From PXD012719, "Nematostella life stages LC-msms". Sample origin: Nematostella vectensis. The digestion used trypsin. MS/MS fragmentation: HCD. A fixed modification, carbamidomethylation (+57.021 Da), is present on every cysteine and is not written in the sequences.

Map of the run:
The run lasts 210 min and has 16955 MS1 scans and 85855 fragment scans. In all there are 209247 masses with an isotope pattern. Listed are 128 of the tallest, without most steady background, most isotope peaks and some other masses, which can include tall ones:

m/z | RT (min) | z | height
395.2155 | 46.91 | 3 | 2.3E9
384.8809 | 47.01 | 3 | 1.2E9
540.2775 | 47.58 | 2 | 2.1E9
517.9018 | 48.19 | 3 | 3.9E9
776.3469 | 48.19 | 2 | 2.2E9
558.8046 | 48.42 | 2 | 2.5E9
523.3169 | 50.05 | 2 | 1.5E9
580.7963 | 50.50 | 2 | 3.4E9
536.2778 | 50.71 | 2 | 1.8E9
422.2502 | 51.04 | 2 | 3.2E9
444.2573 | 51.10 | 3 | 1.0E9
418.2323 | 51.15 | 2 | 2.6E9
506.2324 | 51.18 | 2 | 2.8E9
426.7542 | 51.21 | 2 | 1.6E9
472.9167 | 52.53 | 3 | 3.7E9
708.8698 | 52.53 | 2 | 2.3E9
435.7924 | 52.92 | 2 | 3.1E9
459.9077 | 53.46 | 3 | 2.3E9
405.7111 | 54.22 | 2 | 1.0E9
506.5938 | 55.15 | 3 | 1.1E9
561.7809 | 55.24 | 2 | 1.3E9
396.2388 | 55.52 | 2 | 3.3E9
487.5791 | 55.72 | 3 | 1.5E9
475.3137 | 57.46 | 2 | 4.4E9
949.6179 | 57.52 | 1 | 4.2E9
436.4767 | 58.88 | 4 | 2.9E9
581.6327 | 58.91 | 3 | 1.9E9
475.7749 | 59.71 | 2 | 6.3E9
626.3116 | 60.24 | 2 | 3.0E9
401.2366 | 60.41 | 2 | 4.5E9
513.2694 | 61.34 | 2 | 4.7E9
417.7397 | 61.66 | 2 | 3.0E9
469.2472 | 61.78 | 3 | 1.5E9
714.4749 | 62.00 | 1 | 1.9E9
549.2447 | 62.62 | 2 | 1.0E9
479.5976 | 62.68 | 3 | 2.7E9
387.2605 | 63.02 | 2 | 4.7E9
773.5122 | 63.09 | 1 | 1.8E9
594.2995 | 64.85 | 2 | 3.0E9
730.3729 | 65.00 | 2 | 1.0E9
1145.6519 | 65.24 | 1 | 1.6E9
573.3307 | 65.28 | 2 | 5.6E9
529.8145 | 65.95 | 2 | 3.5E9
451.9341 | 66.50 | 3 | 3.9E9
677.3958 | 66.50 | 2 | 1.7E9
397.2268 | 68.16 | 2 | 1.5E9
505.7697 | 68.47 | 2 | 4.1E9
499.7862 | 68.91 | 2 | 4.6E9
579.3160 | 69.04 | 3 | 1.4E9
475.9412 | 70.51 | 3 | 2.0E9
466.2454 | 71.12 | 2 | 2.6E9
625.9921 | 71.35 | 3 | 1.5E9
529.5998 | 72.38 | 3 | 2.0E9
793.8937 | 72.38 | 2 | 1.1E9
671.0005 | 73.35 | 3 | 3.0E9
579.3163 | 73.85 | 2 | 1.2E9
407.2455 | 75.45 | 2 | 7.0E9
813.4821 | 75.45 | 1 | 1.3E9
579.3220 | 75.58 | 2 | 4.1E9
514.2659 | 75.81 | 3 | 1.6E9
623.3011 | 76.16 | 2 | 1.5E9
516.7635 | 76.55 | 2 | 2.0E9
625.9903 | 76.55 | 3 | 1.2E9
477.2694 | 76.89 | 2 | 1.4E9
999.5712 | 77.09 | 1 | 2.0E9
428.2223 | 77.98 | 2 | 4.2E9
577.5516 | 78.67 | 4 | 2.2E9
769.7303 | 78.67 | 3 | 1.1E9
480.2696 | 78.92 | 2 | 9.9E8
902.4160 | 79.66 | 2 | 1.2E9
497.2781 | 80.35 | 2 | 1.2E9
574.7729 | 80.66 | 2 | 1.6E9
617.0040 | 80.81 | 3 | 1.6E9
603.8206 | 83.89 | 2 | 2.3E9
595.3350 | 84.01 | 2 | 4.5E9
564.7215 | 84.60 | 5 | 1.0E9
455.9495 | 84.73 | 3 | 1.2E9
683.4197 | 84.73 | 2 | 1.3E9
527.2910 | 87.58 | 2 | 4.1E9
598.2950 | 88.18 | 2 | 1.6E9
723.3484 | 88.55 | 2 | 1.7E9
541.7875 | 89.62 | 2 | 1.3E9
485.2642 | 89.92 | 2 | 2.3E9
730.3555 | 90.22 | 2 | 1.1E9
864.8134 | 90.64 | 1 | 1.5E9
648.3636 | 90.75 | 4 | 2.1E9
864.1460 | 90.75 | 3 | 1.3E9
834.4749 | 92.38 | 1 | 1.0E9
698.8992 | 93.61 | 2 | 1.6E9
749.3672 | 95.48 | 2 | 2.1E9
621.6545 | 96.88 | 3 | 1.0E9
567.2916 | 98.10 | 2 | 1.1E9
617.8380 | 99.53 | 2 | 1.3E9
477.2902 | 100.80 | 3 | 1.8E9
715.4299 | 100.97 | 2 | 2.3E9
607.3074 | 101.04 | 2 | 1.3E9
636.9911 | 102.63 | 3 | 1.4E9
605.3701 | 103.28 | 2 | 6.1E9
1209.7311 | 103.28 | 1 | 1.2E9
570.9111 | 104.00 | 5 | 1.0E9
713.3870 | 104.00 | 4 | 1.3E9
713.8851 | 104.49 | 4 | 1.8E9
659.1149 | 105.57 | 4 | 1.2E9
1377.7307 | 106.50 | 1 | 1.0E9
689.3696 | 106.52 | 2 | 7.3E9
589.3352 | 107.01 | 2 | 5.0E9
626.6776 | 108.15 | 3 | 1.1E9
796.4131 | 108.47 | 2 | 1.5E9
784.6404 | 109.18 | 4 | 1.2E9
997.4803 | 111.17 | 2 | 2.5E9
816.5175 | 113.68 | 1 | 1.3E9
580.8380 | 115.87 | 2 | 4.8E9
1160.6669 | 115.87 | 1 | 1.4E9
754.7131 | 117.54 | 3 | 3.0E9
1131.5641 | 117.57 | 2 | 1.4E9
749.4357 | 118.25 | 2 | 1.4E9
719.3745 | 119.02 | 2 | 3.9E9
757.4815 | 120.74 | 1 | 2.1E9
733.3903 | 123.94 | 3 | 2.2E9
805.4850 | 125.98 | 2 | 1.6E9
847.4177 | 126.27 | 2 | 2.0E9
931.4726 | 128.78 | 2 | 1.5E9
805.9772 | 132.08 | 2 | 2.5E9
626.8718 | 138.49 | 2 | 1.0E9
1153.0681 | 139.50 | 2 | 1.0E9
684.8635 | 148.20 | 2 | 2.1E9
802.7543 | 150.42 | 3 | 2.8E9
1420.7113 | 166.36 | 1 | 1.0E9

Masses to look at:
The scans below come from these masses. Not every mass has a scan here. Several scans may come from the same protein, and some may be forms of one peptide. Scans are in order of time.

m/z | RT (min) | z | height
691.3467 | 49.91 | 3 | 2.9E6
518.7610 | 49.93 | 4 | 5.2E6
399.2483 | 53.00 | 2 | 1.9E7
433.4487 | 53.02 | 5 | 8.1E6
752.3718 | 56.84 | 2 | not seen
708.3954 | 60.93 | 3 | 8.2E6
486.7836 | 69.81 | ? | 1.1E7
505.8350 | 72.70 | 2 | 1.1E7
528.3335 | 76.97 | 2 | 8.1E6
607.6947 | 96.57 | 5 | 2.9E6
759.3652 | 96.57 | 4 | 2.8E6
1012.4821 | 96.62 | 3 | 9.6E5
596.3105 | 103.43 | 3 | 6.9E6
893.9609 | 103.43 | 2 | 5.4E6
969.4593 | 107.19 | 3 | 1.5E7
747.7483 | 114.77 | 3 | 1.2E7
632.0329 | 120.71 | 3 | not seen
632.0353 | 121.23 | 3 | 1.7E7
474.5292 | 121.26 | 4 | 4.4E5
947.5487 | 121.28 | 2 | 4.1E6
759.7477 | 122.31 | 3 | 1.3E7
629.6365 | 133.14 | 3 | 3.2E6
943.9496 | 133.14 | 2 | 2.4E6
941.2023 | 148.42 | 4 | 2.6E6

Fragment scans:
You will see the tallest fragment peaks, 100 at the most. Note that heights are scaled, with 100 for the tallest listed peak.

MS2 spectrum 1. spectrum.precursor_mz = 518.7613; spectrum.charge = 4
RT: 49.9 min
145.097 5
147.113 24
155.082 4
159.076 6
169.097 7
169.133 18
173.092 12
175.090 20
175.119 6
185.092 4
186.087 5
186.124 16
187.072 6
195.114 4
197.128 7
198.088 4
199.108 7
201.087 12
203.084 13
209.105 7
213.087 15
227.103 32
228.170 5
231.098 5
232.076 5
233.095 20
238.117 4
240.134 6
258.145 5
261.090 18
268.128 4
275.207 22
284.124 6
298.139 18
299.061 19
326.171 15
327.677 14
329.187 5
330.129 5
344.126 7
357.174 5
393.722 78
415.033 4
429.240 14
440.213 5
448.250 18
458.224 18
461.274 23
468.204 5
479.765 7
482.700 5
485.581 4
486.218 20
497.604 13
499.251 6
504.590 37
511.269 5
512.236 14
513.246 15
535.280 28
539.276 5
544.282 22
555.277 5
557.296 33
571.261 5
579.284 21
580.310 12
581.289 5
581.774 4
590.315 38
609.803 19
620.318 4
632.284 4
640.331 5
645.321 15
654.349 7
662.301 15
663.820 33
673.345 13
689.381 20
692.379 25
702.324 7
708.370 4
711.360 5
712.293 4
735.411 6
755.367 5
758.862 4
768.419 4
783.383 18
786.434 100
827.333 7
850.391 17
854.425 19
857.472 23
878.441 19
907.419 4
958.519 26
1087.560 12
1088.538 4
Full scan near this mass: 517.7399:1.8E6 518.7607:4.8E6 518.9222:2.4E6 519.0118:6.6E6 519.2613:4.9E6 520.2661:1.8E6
Peak labels: int. TA-28 = 145.097, y1 = 147.113, int. TA-18 = 155.082, int. EG-28 = 159.076, int. AP = 169.097, int. PV-28 = 169.133, int. TA = 173.092, int. AM-28 = 175.090, int. EG = 187.072, int. PV = 197.128, int. EP-28 = 199.108, int. EA = 201.087, int. AM = 203.084, int. ET-18 = 213.087, int. EP = 227.103, b2 = 228.170, int. ET = 231.098, int. ME-28 = 233.095, int. KE-18 = 240.134, int. KE = 258.145, int. ME = 261.090, y2 = 275.207, int. AEP = 298.139, int. PVE = 326.171, b6^2 = 327.677, int. EAE = 330.129, y7^2 = 393.722, y8^2 = 429.240, int. KEAE = 458.224, y4 = 461.274, y9^2 = 479.765, int. PVEGE = 512.236, y10-18^2 = 535.280, b5-18 = 539.276, y10^2 = 544.282, b5 = 557.296, y5 = 590.315, y11^2 = 609.803, int. PVEGEK = 640.331, y12^2 = 645.321, b6 = 654.349, y6 = 689.381, y7-18 = 768.419, b7 = 783.383, y7 = 786.434, b8 = 854.425, y8 = 857.472, y9 = 958.519, y10 = 1087.560
Peptide call: VKEAEPEAMETAPVEGEKK
Confidence: 99%
Protein: Uncharacterized protein (NEMVEDRAFT_v1g233881, A7RFJ9)

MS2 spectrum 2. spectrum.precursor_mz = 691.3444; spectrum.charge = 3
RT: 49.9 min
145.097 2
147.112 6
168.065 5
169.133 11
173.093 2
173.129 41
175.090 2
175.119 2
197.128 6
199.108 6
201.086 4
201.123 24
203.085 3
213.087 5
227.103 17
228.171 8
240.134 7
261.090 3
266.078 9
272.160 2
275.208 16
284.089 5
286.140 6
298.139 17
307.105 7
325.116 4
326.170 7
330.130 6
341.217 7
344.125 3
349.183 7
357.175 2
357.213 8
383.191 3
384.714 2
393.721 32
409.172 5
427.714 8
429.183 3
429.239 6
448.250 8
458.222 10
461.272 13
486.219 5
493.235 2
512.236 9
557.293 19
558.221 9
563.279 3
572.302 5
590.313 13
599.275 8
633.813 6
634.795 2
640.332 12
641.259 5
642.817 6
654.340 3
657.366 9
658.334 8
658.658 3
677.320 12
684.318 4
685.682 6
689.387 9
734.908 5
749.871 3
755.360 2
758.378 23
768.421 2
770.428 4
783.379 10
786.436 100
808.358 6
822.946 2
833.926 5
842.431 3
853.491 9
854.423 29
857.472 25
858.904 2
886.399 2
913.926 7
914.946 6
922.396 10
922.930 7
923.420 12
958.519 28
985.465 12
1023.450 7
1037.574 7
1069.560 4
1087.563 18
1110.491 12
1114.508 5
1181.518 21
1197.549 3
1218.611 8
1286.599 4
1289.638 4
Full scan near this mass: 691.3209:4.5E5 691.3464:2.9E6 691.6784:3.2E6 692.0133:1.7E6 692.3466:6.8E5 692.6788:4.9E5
Same neutral mass as scan 1, in a different charge state and at about the same time. Recurring here: that scan's y5, y6, y7, y7^2, y8, y8^2, y9 and y10.
Peak labels: int. TA-28 = 145.097, y1 = 147.112, int. PV-28 = 169.133, int. TA = 173.093, int. AM-28 = 175.090, int. PV = 197.128, int. EP-28 = 199.108, int. EA = 201.086, int. AM = 203.085, int. EP = 227.103, b2 = 228.171, int. ME = 261.090, y2 = 275.208, int. VEG = 286.140, int. AEP = 298.139, int. PVE = 326.170, int. EAE = 330.130, b3 = 357.213, b7-18^2 = 383.191, y7-18^2 = 384.714, y7^2 = 393.721, b8^2 = 427.714, int. PEAM = 429.183, y8^2 = 429.239, int. KEAE = 458.222, y4 = 461.272, b9^2 = 493.235, int. PVEGE = 512.236, b5 = 557.293, int. PEAME = 558.221, y5-18 = 572.302, y5 = 590.313, b11-18^2 = 599.275, b12-18^2 = 634.795, int. PVEGEK = 640.332, b6 = 654.340, y6 = 689.387, y14^2 = 758.378, y7-18 = 768.421, b7 = 783.379, y7 = 786.436, b8 = 854.423, y8 = 857.472, y17-18^2 = 913.926, y17^2 = 922.930, y9 = 958.519, b9 = 985.465, y10-18 = 1069.560, y10 = 1087.563, b10 = 1114.508, b11-18 = 1197.549, y11 = 1218.611, b12 = 1286.599, y12 = 1289.638
Peptide call: VKEAEPEAMETAPVEGEKK
Confidence: 99%
Protein: Uncharacterized protein (NEMVEDRAFT_v1g233881, A7RFJ9)

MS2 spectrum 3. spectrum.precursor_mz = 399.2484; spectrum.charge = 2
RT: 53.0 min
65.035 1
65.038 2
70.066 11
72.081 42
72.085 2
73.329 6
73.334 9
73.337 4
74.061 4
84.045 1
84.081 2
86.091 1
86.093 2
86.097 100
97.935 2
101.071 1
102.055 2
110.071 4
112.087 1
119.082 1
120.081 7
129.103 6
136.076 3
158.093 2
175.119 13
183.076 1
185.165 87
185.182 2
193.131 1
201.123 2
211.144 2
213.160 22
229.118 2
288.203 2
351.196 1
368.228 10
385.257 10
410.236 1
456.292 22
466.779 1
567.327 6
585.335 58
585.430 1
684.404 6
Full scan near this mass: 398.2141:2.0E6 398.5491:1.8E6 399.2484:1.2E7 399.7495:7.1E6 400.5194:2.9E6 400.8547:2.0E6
Peak labels: imm(P) = 70.066, imm(V) = 72.081, imm(E-18) = 84.045, imm(L/I) = 86.097, imm(E) = 102.055, imm(R-17) = 112.087, y1-17 = 158.093, y1 = 175.119, a2 = 185.165, int. VE-28 = 201.123, int. PL = 211.144, b2 = 213.160, int. VE = 229.118, y2 = 288.203, y3-17 = 368.228, y3 = 385.257, y4 = 456.292, y5-18 = 567.327, y5 = 585.335, y6 = 684.404
Peptide call: LVEAPLR
Confidence: 99%
Protein: Uncharacterized protein (NEMVEDRAFT_v1g233881, A7RFJ9)

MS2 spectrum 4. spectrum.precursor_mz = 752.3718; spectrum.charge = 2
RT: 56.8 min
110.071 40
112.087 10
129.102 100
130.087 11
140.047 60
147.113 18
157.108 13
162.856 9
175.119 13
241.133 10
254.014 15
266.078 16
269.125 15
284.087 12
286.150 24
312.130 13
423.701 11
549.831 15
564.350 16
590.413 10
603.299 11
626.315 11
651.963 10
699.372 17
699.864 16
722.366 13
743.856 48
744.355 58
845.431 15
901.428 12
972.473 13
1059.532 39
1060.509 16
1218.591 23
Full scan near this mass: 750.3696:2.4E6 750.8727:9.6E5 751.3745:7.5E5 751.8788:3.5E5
Peak labels: imm(H) = 110.071, imm(R-17) = 112.087, y1-18 = 157.108, y1 = 175.119, b2-17 = 269.125, b2 = 286.150, y5 = 603.299, precursor-17^2 = 743.856, precursor-17^2 13C = 744.355, y7 = 845.431, b7 = 901.428, b8 = 972.473, y10 = 1218.591
Peptide call: REPFELEAHYGR
Confidence: 90%
Protein: Uncharacterized protein (NEMVEDRAFT_v1g233881, A7RFJ9)

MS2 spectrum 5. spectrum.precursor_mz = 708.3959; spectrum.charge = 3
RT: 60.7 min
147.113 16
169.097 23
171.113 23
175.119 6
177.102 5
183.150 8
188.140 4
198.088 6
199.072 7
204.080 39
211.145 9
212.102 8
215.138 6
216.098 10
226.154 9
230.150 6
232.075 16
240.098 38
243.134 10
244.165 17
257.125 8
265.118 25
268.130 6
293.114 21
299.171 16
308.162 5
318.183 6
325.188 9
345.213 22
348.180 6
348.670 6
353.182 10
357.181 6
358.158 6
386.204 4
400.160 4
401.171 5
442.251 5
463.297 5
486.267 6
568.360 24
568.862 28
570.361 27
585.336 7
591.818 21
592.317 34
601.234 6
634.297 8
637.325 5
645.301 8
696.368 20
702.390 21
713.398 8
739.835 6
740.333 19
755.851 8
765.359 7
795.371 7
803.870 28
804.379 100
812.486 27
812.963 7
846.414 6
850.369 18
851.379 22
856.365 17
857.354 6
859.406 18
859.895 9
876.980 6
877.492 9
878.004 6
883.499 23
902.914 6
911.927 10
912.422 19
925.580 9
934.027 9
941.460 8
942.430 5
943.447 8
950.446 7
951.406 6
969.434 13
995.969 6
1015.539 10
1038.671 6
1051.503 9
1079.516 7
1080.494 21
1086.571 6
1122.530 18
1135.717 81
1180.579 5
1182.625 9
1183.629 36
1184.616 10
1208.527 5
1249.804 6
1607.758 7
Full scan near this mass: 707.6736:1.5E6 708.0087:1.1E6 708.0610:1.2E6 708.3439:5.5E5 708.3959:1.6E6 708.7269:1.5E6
Peak labels: y1 = 147.113, y2-18 = 230.150, b2-17 = 240.098, b2 = 257.125, y3 = 345.213, b3-17 = 353.182, y8^2 = 463.297, y10^2 = 568.360, y10^2 13C = 568.862, y5 = 570.361, precursor-17^3 = 702.390, y7 = 812.486, b7-18 = 856.365, b7-17 = 857.354, y15^2 = 876.980, y8 = 925.580, b8-18 = 969.434, y9 = 1038.671, y10 = 1135.717, b10-17 = 1180.579
Peptide call: QQLENTCLPILNKPKPTK with an M+1 precursor
Confidence: 98%
Protein: Uncharacterized protein (NEMVEDRAFT_v1g233881, A7RFJ9)

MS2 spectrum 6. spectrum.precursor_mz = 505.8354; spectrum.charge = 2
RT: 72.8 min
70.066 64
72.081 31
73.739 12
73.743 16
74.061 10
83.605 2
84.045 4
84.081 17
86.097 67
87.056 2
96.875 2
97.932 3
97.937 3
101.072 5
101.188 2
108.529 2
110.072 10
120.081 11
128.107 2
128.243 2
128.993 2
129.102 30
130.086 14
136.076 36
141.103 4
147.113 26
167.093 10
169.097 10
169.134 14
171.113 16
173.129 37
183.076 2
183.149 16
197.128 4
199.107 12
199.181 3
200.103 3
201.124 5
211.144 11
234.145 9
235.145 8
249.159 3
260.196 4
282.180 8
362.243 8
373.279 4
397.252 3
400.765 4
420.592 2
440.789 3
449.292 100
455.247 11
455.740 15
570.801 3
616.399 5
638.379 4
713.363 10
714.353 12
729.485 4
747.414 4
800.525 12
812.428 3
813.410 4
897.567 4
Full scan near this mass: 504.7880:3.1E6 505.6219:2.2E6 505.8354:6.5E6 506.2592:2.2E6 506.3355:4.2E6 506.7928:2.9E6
Peak labels: imm(P) = 70.066, imm(K-17) = 84.081, imm(L/I) = 86.097, y1-18 = 129.102, y1-17 = 130.086, int. PA-28 = 141.103, y1 = 147.113, int. PA = 169.097, a2 = 183.149, b2 = 211.144, y2 = 260.196, b3 = 282.180, y3 = 373.279, y7^2 = 400.765, y8^2 = 449.292, y5 = 616.399, b6 = 638.379, y6 = 729.485, y7 = 800.525, y8 = 897.567
Peptide call: IPAIKDIIK
Confidence: 99%
Protein: Uncharacterized protein (NEMVEDRAFT_v1g233881, A7RFJ9)

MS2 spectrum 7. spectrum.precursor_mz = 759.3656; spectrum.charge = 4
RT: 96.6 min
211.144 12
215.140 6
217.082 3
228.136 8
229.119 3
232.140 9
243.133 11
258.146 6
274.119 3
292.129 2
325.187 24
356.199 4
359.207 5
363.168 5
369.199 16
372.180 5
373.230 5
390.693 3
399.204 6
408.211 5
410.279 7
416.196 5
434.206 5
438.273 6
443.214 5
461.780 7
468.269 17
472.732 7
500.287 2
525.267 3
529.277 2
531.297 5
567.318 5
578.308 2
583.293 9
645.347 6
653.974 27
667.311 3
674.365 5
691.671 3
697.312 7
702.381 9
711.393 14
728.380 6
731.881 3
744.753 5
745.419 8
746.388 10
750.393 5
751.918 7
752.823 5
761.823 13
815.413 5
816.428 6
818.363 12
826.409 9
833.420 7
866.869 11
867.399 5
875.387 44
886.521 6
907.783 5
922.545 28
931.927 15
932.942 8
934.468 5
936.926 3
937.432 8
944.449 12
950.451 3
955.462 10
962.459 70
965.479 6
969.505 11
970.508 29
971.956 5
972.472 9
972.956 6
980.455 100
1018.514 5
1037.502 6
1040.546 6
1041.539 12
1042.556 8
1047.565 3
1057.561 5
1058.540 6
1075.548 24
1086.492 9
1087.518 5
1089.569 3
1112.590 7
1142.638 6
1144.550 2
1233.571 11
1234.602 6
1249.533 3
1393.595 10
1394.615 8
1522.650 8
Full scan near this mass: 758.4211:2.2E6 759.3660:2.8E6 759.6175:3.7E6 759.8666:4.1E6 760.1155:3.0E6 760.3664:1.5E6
Peak labels: int. IP = 211.144, int. EI-28 = 215.140, int. SE = 217.082, int. IN = 228.136, y2 = 232.140, int. EI = 243.133, int. PIN = 325.187, y6^2 = 356.199, y3 = 369.199, b3 = 373.230, b8-18^2 = 408.211, int. IPIN = 438.273, y4 = 468.269, b9-18^2 = 472.732, b10-18^2 = 529.277, b5 = 531.297, int. PINIE = 567.318, y5 = 583.293, b6 = 645.347, y16^3 = 653.974, y17^3 = 691.671, y11^2 = 697.312, y6 = 711.393, b7-18 = 728.380, b7 = 746.388, y12-18^2 = 752.823, y12^2 = 761.823, b8-18 = 815.413, y13^2 = 818.363, y7 = 826.409, b8 = 833.420, y14-17^2 = 866.869, y14^2 = 875.387, y15^2 = 931.927, a9 = 934.468, b9-18 = 944.449, y8 = 955.462, b9 = 962.459, y16-17^2 = 971.956, y16^2 = 980.455, b10 = 1075.548, y9 = 1086.492, y10 = 1233.571, y11 = 1393.595, y12 = 1522.650
Peptide call: KLMSANTSEIPINIECFMEDKDVHGR
Confidence: 99%
Protein: Uncharacterized protein (NEMVEDRAFT_v1g233881, A7RFJ9)
Another precursor seems to contribute: IGSFAAPFTVYSQK/2 at m/z 758.39, with b3 = 258.146, y4 = 525.267, y8 = 969.505, y9 = 1040.546

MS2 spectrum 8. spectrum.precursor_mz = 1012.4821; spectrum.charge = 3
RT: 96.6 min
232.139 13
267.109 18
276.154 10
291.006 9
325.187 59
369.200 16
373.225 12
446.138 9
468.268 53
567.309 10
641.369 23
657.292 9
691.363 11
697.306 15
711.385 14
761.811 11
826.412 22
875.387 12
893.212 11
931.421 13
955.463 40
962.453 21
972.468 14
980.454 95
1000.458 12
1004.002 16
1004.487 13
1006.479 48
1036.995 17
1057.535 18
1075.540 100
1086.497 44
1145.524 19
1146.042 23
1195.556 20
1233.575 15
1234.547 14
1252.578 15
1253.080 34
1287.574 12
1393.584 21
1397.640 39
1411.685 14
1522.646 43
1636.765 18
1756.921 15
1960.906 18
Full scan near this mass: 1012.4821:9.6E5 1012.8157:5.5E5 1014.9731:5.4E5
Peak labels: y2 = 232.139, int. PIN = 325.187, y3 = 369.200, b3 = 373.225, y4 = 468.268, int. PINIE = 567.309, b13-18^2 = 691.363, y11^2 = 697.306, y6 = 711.385, y12^2 = 761.811, y7 = 826.412, y14^2 = 875.387, y8 = 955.463, b9 = 962.453, y16^2 = 980.454, precursor-17^3 = 1006.479, y17^2 = 1036.995, b10-18 = 1057.535, b10 = 1075.540, y9 = 1086.497, y20^2 = 1195.556, y10 = 1233.575, y21^2 = 1252.578, y21^2 13C = 1253.080, y11 = 1393.584, y12 = 1522.646
Peptide call: KLMSANTSEIPINIECFMEDKDVHGR with an M+1 precursor
Confidence: 99%
Protein: Uncharacterized protein (NEMVEDRAFT_v1g233881, A7RFJ9)

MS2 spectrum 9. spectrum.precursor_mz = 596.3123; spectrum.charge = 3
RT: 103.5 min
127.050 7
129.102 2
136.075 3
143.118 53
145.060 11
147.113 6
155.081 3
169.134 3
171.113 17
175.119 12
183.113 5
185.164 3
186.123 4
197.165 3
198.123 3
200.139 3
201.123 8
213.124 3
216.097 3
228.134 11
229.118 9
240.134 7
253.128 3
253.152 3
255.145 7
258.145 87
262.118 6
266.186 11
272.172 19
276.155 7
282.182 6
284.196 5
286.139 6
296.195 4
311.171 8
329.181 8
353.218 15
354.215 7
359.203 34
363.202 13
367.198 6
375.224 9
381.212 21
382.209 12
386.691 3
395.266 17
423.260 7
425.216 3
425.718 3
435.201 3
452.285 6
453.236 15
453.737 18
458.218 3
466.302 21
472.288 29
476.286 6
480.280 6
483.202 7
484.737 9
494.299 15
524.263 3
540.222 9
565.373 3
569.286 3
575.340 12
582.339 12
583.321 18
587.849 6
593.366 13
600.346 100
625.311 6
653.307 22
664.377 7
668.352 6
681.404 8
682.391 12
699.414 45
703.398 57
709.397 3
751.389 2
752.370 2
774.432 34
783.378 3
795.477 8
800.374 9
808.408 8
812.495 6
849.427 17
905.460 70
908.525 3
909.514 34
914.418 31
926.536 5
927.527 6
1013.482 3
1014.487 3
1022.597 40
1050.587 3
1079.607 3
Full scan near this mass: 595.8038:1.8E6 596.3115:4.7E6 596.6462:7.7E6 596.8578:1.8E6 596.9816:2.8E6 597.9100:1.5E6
Peak labels: y1-18 = 129.102, y1 = 147.113, int. GAS = 216.097, int. VAG = 228.134, y2-18 = 258.145, y2 = 276.155, int. GASL = 329.181, y3 = 375.224, b4 = 483.202, b5 = 540.222, y5 = 575.340, a6 = 625.311, b6 = 653.307, y7 = 703.398, y8 = 774.432, b7 = 800.374, b8 = 914.418, b9 = 1013.482, b9 13C = 1014.487
Peptide call: MDVHGIFNVAGASLVEK
Confidence: 99%
Protein: Uncharacterized protein (NEMVEDRAFT_v1g233881, A7RFJ9)

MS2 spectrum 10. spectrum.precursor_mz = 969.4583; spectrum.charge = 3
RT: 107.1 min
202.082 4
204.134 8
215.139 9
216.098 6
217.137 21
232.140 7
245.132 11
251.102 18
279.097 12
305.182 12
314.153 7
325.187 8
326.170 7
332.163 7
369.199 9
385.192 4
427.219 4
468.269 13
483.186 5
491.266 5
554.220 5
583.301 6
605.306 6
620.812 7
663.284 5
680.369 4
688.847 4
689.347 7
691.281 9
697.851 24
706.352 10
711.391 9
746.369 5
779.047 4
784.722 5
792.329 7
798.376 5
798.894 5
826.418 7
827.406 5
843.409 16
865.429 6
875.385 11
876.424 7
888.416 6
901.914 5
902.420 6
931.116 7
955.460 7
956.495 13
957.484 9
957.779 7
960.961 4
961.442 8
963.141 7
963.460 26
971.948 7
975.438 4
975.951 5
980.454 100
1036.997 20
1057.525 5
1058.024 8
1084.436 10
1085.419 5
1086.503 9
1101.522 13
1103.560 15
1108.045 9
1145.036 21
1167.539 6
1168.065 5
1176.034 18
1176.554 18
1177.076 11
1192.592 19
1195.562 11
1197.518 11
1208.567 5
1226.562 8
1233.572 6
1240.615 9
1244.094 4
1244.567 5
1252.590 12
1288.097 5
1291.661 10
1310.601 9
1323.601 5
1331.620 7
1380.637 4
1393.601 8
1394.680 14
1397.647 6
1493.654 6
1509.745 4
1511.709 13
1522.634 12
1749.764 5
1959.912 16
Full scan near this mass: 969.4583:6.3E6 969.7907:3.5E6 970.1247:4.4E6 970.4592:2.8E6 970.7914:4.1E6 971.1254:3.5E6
Relative to scan 7, this peptide measures about 128.08 Da lighter. Recurring here: scan 7's y7, y8, y9, y10, y11, y12, y14^2 and y16^2.
Peak labels: int. NT = 216.098, a2 = 217.137, y2 = 232.140, b2 = 245.132, b3-18 = 314.153, int. PIN = 325.187, b3 = 332.163, y3 = 369.199, b4-18 = 385.192, int. SEIP = 427.219, y4 = 468.269, y5 = 583.301, y6 = 711.391, y7 = 826.418, y14^2 = 875.385, y8 = 955.460, precursor-18^3 = 963.460, y16-17^2 = 971.948, y16^2 = 980.454, y17^2 = 1036.997, y9 = 1086.503, y18^2 = 1101.522, y19^2 = 1145.036, y20^2 = 1195.562, y10 = 1233.572, y21^2 = 1252.590, y22^2 = 1288.097, y23^2 = 1331.620, y11 = 1393.601, y12 = 1522.634, y14 = 1749.764, y16 = 1959.912
Peptide call: LMSANTSEIPINIECFMEDKDVHGR
Confidence: 99%
Protein: Uncharacterized protein (NEMVEDRAFT_v1g233881, A7RFJ9)

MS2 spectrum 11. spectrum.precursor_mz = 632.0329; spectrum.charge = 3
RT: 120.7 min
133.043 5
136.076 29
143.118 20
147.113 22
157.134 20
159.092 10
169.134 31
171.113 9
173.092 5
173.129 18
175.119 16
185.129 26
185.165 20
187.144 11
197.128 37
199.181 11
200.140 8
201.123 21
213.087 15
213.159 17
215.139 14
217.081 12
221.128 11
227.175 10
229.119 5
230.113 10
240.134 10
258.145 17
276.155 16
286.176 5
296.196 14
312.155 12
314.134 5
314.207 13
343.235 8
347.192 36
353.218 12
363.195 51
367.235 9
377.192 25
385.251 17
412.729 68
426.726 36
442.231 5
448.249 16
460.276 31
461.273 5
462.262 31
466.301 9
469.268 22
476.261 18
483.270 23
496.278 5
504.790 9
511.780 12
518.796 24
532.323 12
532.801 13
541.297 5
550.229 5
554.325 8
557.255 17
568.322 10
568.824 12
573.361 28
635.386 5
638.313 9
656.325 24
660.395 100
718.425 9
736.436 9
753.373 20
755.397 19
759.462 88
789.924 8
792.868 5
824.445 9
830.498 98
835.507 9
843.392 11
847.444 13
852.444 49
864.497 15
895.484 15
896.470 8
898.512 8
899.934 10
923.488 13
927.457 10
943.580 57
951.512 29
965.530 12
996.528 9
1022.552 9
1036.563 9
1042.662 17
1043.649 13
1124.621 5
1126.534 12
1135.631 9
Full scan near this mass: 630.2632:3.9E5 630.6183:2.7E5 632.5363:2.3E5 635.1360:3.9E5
Peak labels: int. AV-28 = 143.118, y1 = 147.113, int. LA-28 = 157.134, a2 = 169.134, int. AV = 171.113, int. SI-28 = 173.129, int. LA = 185.129, int. VL-28 = 185.165, b2 = 197.128, int. IL-28 = 199.181, int. SI = 201.123, int. PD = 213.087, int. VL = 213.159, int. DT = 217.081, int. IL = 227.175, y2-18 = 258.145, y2 = 276.155, int. PVV = 296.196, b3 = 312.155, int. PDT = 314.134, int. SIL = 314.207, y3 = 347.192, b7^2 = 377.192, b8^2 = 426.726, int. PDTK = 442.231, y4 = 460.276, b9^2 = 476.261, b10^2 = 532.801, b5 = 541.297, int. PDTKD = 557.255, b11^2 = 568.322, b11^2 13C = 568.824, y5 = 573.361, b6-18 = 638.313, b6 = 656.325, y6 = 660.395, b7 = 753.373, y7 = 759.462, a8 = 824.445, y8 = 830.498, b8 = 852.444, y9 = 943.580, b9 = 951.512, y10 = 1042.662, b11 = 1135.631
Peptide call: VPDTKDPVVLAVSILAEK
Confidence: 99%
Protein: Uncharacterized protein (NEMVEDRAFT_v1g233881, A7RFJ9)

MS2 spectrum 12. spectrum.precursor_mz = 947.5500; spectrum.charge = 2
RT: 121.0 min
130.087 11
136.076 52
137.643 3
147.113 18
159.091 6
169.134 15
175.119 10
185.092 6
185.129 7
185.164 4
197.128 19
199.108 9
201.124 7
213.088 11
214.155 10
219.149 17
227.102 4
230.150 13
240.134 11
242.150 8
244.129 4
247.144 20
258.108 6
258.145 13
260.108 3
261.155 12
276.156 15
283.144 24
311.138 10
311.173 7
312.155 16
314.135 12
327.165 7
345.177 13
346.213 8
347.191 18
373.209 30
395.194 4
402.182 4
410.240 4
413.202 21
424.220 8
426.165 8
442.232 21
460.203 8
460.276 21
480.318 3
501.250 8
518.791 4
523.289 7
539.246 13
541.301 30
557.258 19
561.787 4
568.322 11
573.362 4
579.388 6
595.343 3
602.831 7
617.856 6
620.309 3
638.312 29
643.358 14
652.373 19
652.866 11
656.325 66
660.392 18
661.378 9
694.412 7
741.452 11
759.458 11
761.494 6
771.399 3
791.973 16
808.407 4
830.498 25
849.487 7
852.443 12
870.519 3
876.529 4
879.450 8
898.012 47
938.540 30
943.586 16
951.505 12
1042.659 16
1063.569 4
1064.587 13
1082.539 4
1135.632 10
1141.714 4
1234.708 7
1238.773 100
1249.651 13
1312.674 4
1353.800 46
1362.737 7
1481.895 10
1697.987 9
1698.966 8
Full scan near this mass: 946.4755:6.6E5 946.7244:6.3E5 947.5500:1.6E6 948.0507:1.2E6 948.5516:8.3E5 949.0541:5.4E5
The same neutral mass as scan 11, at another charge and at about the same time. Shared peaks include scan 11's y3, y4, y5, y6, y7, y8, y9 and y10.
Peak labels: y1-17 = 130.087, y1 = 147.113, a2 = 169.134, int. PD-28 = 185.092, int. LA = 185.129, b2 = 197.128, int. SI = 201.124, int. PD = 213.088, int. TK = 230.150, int. KD = 244.129, y2-18 = 258.145, y2 = 276.156, b3 = 312.155, int. PDT = 314.135, int. DTK-18 = 327.165, int. DTK = 345.177, y3 = 347.191, b4-18 = 395.194, b4 = 413.202, int. PDTK = 442.232, int. DTKD = 460.203, y4 = 460.276, int. PVVLA = 480.318, b5-18 = 523.289, b5 = 541.301, int. PDTKD = 557.258, b11^2 = 568.322, y5 = 573.362, int. PVVLAV = 579.388, b12^2 = 617.856, b6-18 = 638.312, y6-17 = 643.358, b13-18^2 = 652.373, b13-17^2 = 652.866, b6 = 656.325, y6 = 660.392, b13^2 = 661.378, y14^2 = 741.452, y7 = 759.458, y15^2 = 791.973, y8 = 830.498, y16^2 = 849.487, b8 = 852.443, y17^2 = 898.012, precursor-18^2 = 938.540, y9 = 943.586, b9 = 951.505, y10 = 1042.659, b10 = 1064.587, b11 = 1135.632, y11 = 1141.714, b12 = 1234.708, y12 = 1238.773, y13 = 1353.800, y14 = 1481.895, y16 = 1697.987
Peptide call: VPDTKDPVVLAVSILAEK
Confidence: 99%
Protein: Uncharacterized protein (NEMVEDRAFT_v1g233881, A7RFJ9)

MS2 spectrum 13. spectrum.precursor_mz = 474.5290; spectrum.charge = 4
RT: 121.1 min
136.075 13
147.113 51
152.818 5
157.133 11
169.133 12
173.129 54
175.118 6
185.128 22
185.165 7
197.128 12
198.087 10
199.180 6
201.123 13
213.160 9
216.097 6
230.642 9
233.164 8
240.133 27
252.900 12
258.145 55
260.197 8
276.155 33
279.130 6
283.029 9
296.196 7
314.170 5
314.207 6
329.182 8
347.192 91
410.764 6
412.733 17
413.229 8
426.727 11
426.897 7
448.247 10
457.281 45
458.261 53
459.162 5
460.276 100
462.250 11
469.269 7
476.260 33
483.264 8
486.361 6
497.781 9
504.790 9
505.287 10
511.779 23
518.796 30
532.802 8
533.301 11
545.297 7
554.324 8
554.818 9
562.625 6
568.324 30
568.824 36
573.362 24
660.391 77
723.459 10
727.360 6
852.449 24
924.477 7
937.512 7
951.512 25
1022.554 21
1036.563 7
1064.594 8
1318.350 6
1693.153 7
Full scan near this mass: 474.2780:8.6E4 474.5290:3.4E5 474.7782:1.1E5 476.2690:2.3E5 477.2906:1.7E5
Peak labels: y1 = 147.113, int. LA-28 = 157.133, a2 = 169.133, int. SI-28 = 173.129, int. LA = 185.128, int. VL-28 = 185.165, b2 = 197.128, int. SI = 201.123, int. VL = 213.160, y4^2 = 230.642, y2-18 = 258.145, y2 = 276.155, int. PVV = 296.196, int. LAE = 314.170, int. SIL = 314.207, y3-18 = 329.182, y3 = 347.192, b8^2 = 426.727, y4 = 460.276, b9^2 = 476.260, b10^2 = 532.802, b10^2 13C = 533.301, b11^2 = 568.324, b11^2 13C = 568.824, y5 = 573.362, y6 = 660.391, b8 = 852.449, b9 = 951.512, b10 = 1064.594
Peptide call: VPDTKDPVVLAVSILAEK with an M+1 precursor
Confidence: 99%
Protein: Uncharacterized protein (NEMVEDRAFT_v1g233881, A7RFJ9)

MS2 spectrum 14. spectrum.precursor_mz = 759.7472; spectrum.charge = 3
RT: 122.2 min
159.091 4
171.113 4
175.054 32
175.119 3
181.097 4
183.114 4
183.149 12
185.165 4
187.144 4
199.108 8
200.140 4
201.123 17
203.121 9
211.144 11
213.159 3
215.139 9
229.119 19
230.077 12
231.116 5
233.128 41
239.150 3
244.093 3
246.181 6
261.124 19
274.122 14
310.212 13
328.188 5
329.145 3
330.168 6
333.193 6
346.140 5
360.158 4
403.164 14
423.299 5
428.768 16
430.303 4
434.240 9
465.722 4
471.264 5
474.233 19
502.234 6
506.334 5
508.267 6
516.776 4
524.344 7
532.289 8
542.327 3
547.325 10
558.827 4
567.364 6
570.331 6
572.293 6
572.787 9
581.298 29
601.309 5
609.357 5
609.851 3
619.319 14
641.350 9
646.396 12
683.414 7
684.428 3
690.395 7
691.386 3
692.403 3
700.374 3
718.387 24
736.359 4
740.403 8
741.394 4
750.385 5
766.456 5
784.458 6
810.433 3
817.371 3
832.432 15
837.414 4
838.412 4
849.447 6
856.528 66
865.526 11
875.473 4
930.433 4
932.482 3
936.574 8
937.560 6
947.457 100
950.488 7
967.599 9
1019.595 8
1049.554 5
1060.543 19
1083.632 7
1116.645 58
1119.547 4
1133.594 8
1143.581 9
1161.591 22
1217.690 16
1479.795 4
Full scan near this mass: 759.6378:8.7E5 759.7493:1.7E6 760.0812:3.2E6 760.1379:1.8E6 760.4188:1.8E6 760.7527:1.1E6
Peak labels: imm(W) = 159.091, int. TP-28 = 171.113, int. TP-18 = 181.097, int. PI-28 = 183.149, int. IV-28 = 185.165, int. IT-28 = 187.144, int. TP = 199.108, int. DI-28 = 201.123, int. PI = 211.144, int. IV = 213.159, int. IT = 215.139, int. DI = 229.119, int. ND = 230.077, int. PY-28 = 233.128, b2-17 = 239.150, int. PY = 261.124, int. PIV = 310.212, int. VND = 329.145, int. DIT = 330.168, y2 = 333.193, int. PIVL = 423.299, y7^2 = 428.768, y3 = 434.240, b8-17^2 = 465.722, int. PYPI = 471.264, b8^2 = 474.233, int. PIVLT = 524.344, b4 = 532.289, y4 = 547.325, y9^2 = 558.827, int. PYPIV = 570.331, b10-18^2 = 572.293, b10-17^2 = 572.787, b10^2 = 581.298, b5-18 = 601.309, y10^2 = 609.357, b5 = 619.319, y5 = 646.396, int. PYPIVL = 683.414, a6 = 690.395, b6-18 = 700.374, b6 = 718.387, b7 = 832.432, y7 = 856.528, b8-17 = 930.433, b8 = 947.457, y8 = 1019.595, b9 = 1060.543, y9 = 1116.645, a10 = 1133.594, b10-18 = 1143.581, b10 = 1161.591, y10 = 1217.690
Peptide call: VREFSVNDITPYPIVLTWK
Confidence: 99%
Protein: Uncharacterized protein (NEMVEDRAFT_v1g233881, A7RFJ9)

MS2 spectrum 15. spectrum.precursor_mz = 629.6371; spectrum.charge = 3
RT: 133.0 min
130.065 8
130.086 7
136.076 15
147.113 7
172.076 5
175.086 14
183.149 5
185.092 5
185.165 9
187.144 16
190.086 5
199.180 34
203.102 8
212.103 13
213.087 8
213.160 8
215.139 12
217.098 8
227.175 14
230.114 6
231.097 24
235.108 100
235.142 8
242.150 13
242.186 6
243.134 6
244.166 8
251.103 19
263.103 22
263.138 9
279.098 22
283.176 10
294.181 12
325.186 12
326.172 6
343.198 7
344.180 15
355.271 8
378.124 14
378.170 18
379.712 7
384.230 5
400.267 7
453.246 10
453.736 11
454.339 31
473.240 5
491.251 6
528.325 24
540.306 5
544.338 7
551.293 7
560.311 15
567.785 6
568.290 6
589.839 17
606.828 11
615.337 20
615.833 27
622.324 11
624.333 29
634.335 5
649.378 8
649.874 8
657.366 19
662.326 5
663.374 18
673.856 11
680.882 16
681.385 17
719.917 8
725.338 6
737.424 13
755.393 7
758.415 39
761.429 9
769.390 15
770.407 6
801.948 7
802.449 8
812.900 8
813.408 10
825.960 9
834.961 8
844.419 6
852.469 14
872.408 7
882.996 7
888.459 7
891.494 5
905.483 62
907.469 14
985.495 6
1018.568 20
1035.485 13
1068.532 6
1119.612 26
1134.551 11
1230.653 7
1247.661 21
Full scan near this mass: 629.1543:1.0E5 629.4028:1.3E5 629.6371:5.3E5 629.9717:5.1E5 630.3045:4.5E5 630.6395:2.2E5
Peak labels: y1-17 = 130.086, imm(Y) = 136.076, y1 = 147.113, a2 = 235.108, b2 = 263.103, y2 = 294.181, b3 = 378.124, int. DYVL = 491.251, y4 = 551.293, y9^2 = 567.785, y9^2 13C = 568.290, y5 = 622.324, y10^2 = 624.333, y11^2 = 673.856, y12^2 = 755.393, y6 = 769.390, y13^2 = 812.900, y13^2 13C = 813.408, y8 = 1035.485, y9 = 1134.551, y10 = 1247.661
Peptide call: DFDYVLVEHFAQEFK
Confidence: 99%
Protein: Uncharacterized protein (NEMVEDRAFT_v1g233881, A7RFJ9)

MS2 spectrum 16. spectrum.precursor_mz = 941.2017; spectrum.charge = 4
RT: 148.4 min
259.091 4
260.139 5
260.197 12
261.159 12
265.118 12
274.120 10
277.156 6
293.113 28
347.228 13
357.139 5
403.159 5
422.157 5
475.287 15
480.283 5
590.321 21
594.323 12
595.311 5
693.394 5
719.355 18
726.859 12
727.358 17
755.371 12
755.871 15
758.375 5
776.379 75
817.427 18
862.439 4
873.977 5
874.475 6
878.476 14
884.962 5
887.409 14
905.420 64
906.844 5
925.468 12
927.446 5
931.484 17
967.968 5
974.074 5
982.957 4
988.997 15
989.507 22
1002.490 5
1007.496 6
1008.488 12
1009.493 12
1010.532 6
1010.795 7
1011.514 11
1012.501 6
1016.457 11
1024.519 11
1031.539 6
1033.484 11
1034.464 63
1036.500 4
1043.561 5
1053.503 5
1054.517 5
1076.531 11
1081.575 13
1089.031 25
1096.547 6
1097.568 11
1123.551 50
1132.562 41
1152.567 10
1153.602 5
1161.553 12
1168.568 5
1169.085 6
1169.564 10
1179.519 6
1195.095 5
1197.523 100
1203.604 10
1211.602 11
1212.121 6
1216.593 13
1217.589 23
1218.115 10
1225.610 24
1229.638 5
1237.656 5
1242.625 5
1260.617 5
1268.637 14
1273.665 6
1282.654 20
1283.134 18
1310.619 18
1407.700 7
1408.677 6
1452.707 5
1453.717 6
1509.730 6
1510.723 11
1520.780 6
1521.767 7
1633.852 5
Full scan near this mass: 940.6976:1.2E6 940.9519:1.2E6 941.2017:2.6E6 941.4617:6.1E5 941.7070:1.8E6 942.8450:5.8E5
Peak labels: int. EE = 259.091, y2 = 260.197, b2 = 261.159, int. YE-28 = 265.118, int. SW = 274.120, int. IY = 277.156, int. YE = 293.113, y3 = 347.228, int. ESW = 403.159, int. YEE = 422.157, y4 = 475.287, y5 = 590.321, y6 = 719.355, b19^3 = 755.371, y7-18 = 758.375, y7 = 776.379, b13^2 = 817.427, b14^2 = 873.977, b14^2 13C = 874.475, y8-18 = 887.409, y8 = 905.420, b15^2 = 931.484, b16^2 = 988.997, b16^2 13C = 989.507, y9-18 = 1016.457, b17^2 = 1024.519, y9 = 1034.464, b18^2 = 1089.031, b19-18^2 = 1123.551, b19^2 = 1132.562, b9 = 1161.553, y10-18 = 1179.519, y10 = 1197.523, b20-18^2 = 1216.593, y21-18^2 = 1217.589, b20^2 = 1225.610, y11 = 1310.619, b11 = 1407.700, b12 = 1520.780, b13 = 1633.852
Peptide call: FIEEQDRDKFVLLLDDAESWIYEEGEDQSIK with an M+2 precursor
Confidence: 99%
Protein: Uncharacterized protein (NEMVEDRAFT_v1g233881, A7RFJ9)

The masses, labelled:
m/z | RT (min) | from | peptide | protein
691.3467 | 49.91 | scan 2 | VKEAEPEAMETAPVEGEKK | Uncharacterized protein (A7RFJ9)
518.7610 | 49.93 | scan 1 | VKEAEPEAMETAPVEGEKK | Uncharacterized protein (A7RFJ9)
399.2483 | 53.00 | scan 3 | LVEAPLR | Uncharacterized protein (A7RFJ9)
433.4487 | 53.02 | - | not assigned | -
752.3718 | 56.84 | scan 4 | REPFELEAHYGR | Uncharacterized protein (A7RFJ9)
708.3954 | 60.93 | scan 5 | QQLENTCLPILNKPKPTK with an M+1 precursor | Uncharacterized protein (A7RFJ9)
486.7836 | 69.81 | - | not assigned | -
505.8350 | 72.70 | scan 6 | IPAIKDIIK | Uncharacterized protein (A7RFJ9)
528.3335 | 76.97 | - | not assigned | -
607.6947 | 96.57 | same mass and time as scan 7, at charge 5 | KLMSANTSEIPINIECFMEDKDVHGR | Uncharacterized protein (A7RFJ9)
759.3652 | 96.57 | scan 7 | KLMSANTSEIPINIECFMEDKDVHGR | Uncharacterized protein (A7RFJ9)
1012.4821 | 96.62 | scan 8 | KLMSANTSEIPINIECFMEDKDVHGR with an M+1 precursor | Uncharacterized protein (A7RFJ9)
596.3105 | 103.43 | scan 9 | MDVHGIFNVAGASLVEK | Uncharacterized protein (A7RFJ9)
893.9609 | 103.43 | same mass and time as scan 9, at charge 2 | MDVHGIFNVAGASLVEK | Uncharacterized protein (A7RFJ9)
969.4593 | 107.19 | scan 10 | LMSANTSEIPINIECFMEDKDVHGR | Uncharacterized protein (A7RFJ9)
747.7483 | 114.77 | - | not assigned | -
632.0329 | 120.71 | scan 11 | VPDTKDPVVLAVSILAEK | Uncharacterized protein (A7RFJ9)
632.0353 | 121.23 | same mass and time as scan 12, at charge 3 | VPDTKDPVVLAVSILAEK | Uncharacterized protein (A7RFJ9)
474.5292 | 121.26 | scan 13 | VPDTKDPVVLAVSILAEK with an M+1 precursor | Uncharacterized protein (A7RFJ9)
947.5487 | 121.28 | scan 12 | VPDTKDPVVLAVSILAEK | Uncharacterized protein (A7RFJ9)
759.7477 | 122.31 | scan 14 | VREFSVNDITPYPIVLTWK | Uncharacterized protein (A7RFJ9)
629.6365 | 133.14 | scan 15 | DFDYVLVEHFAQEFK | Uncharacterized protein (A7RFJ9)
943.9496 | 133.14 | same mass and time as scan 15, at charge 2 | DFDYVLVEHFAQEFK | Uncharacterized protein (A7RFJ9)
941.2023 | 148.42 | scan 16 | FIEEQDRDKFVLLLDDAESWIYEEGEDQSIK with an M+2 precursor | Uncharacterized protein (A7RFJ9)

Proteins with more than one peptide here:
- Scans 1, 2, 3, 4, 5, 6, 7, 8, 9, 10, 11, 12, 13, 14, 15 and 16: 12 peptides of Uncharacterized protein (NEMVEDRAFT_v1g233881, A7RFJ9). These scans cover residues 233-247, 273-298, 314-320, 345-353, 387-405, 435-446, 482-517, 644-674 and 760-795 of its 843 residues.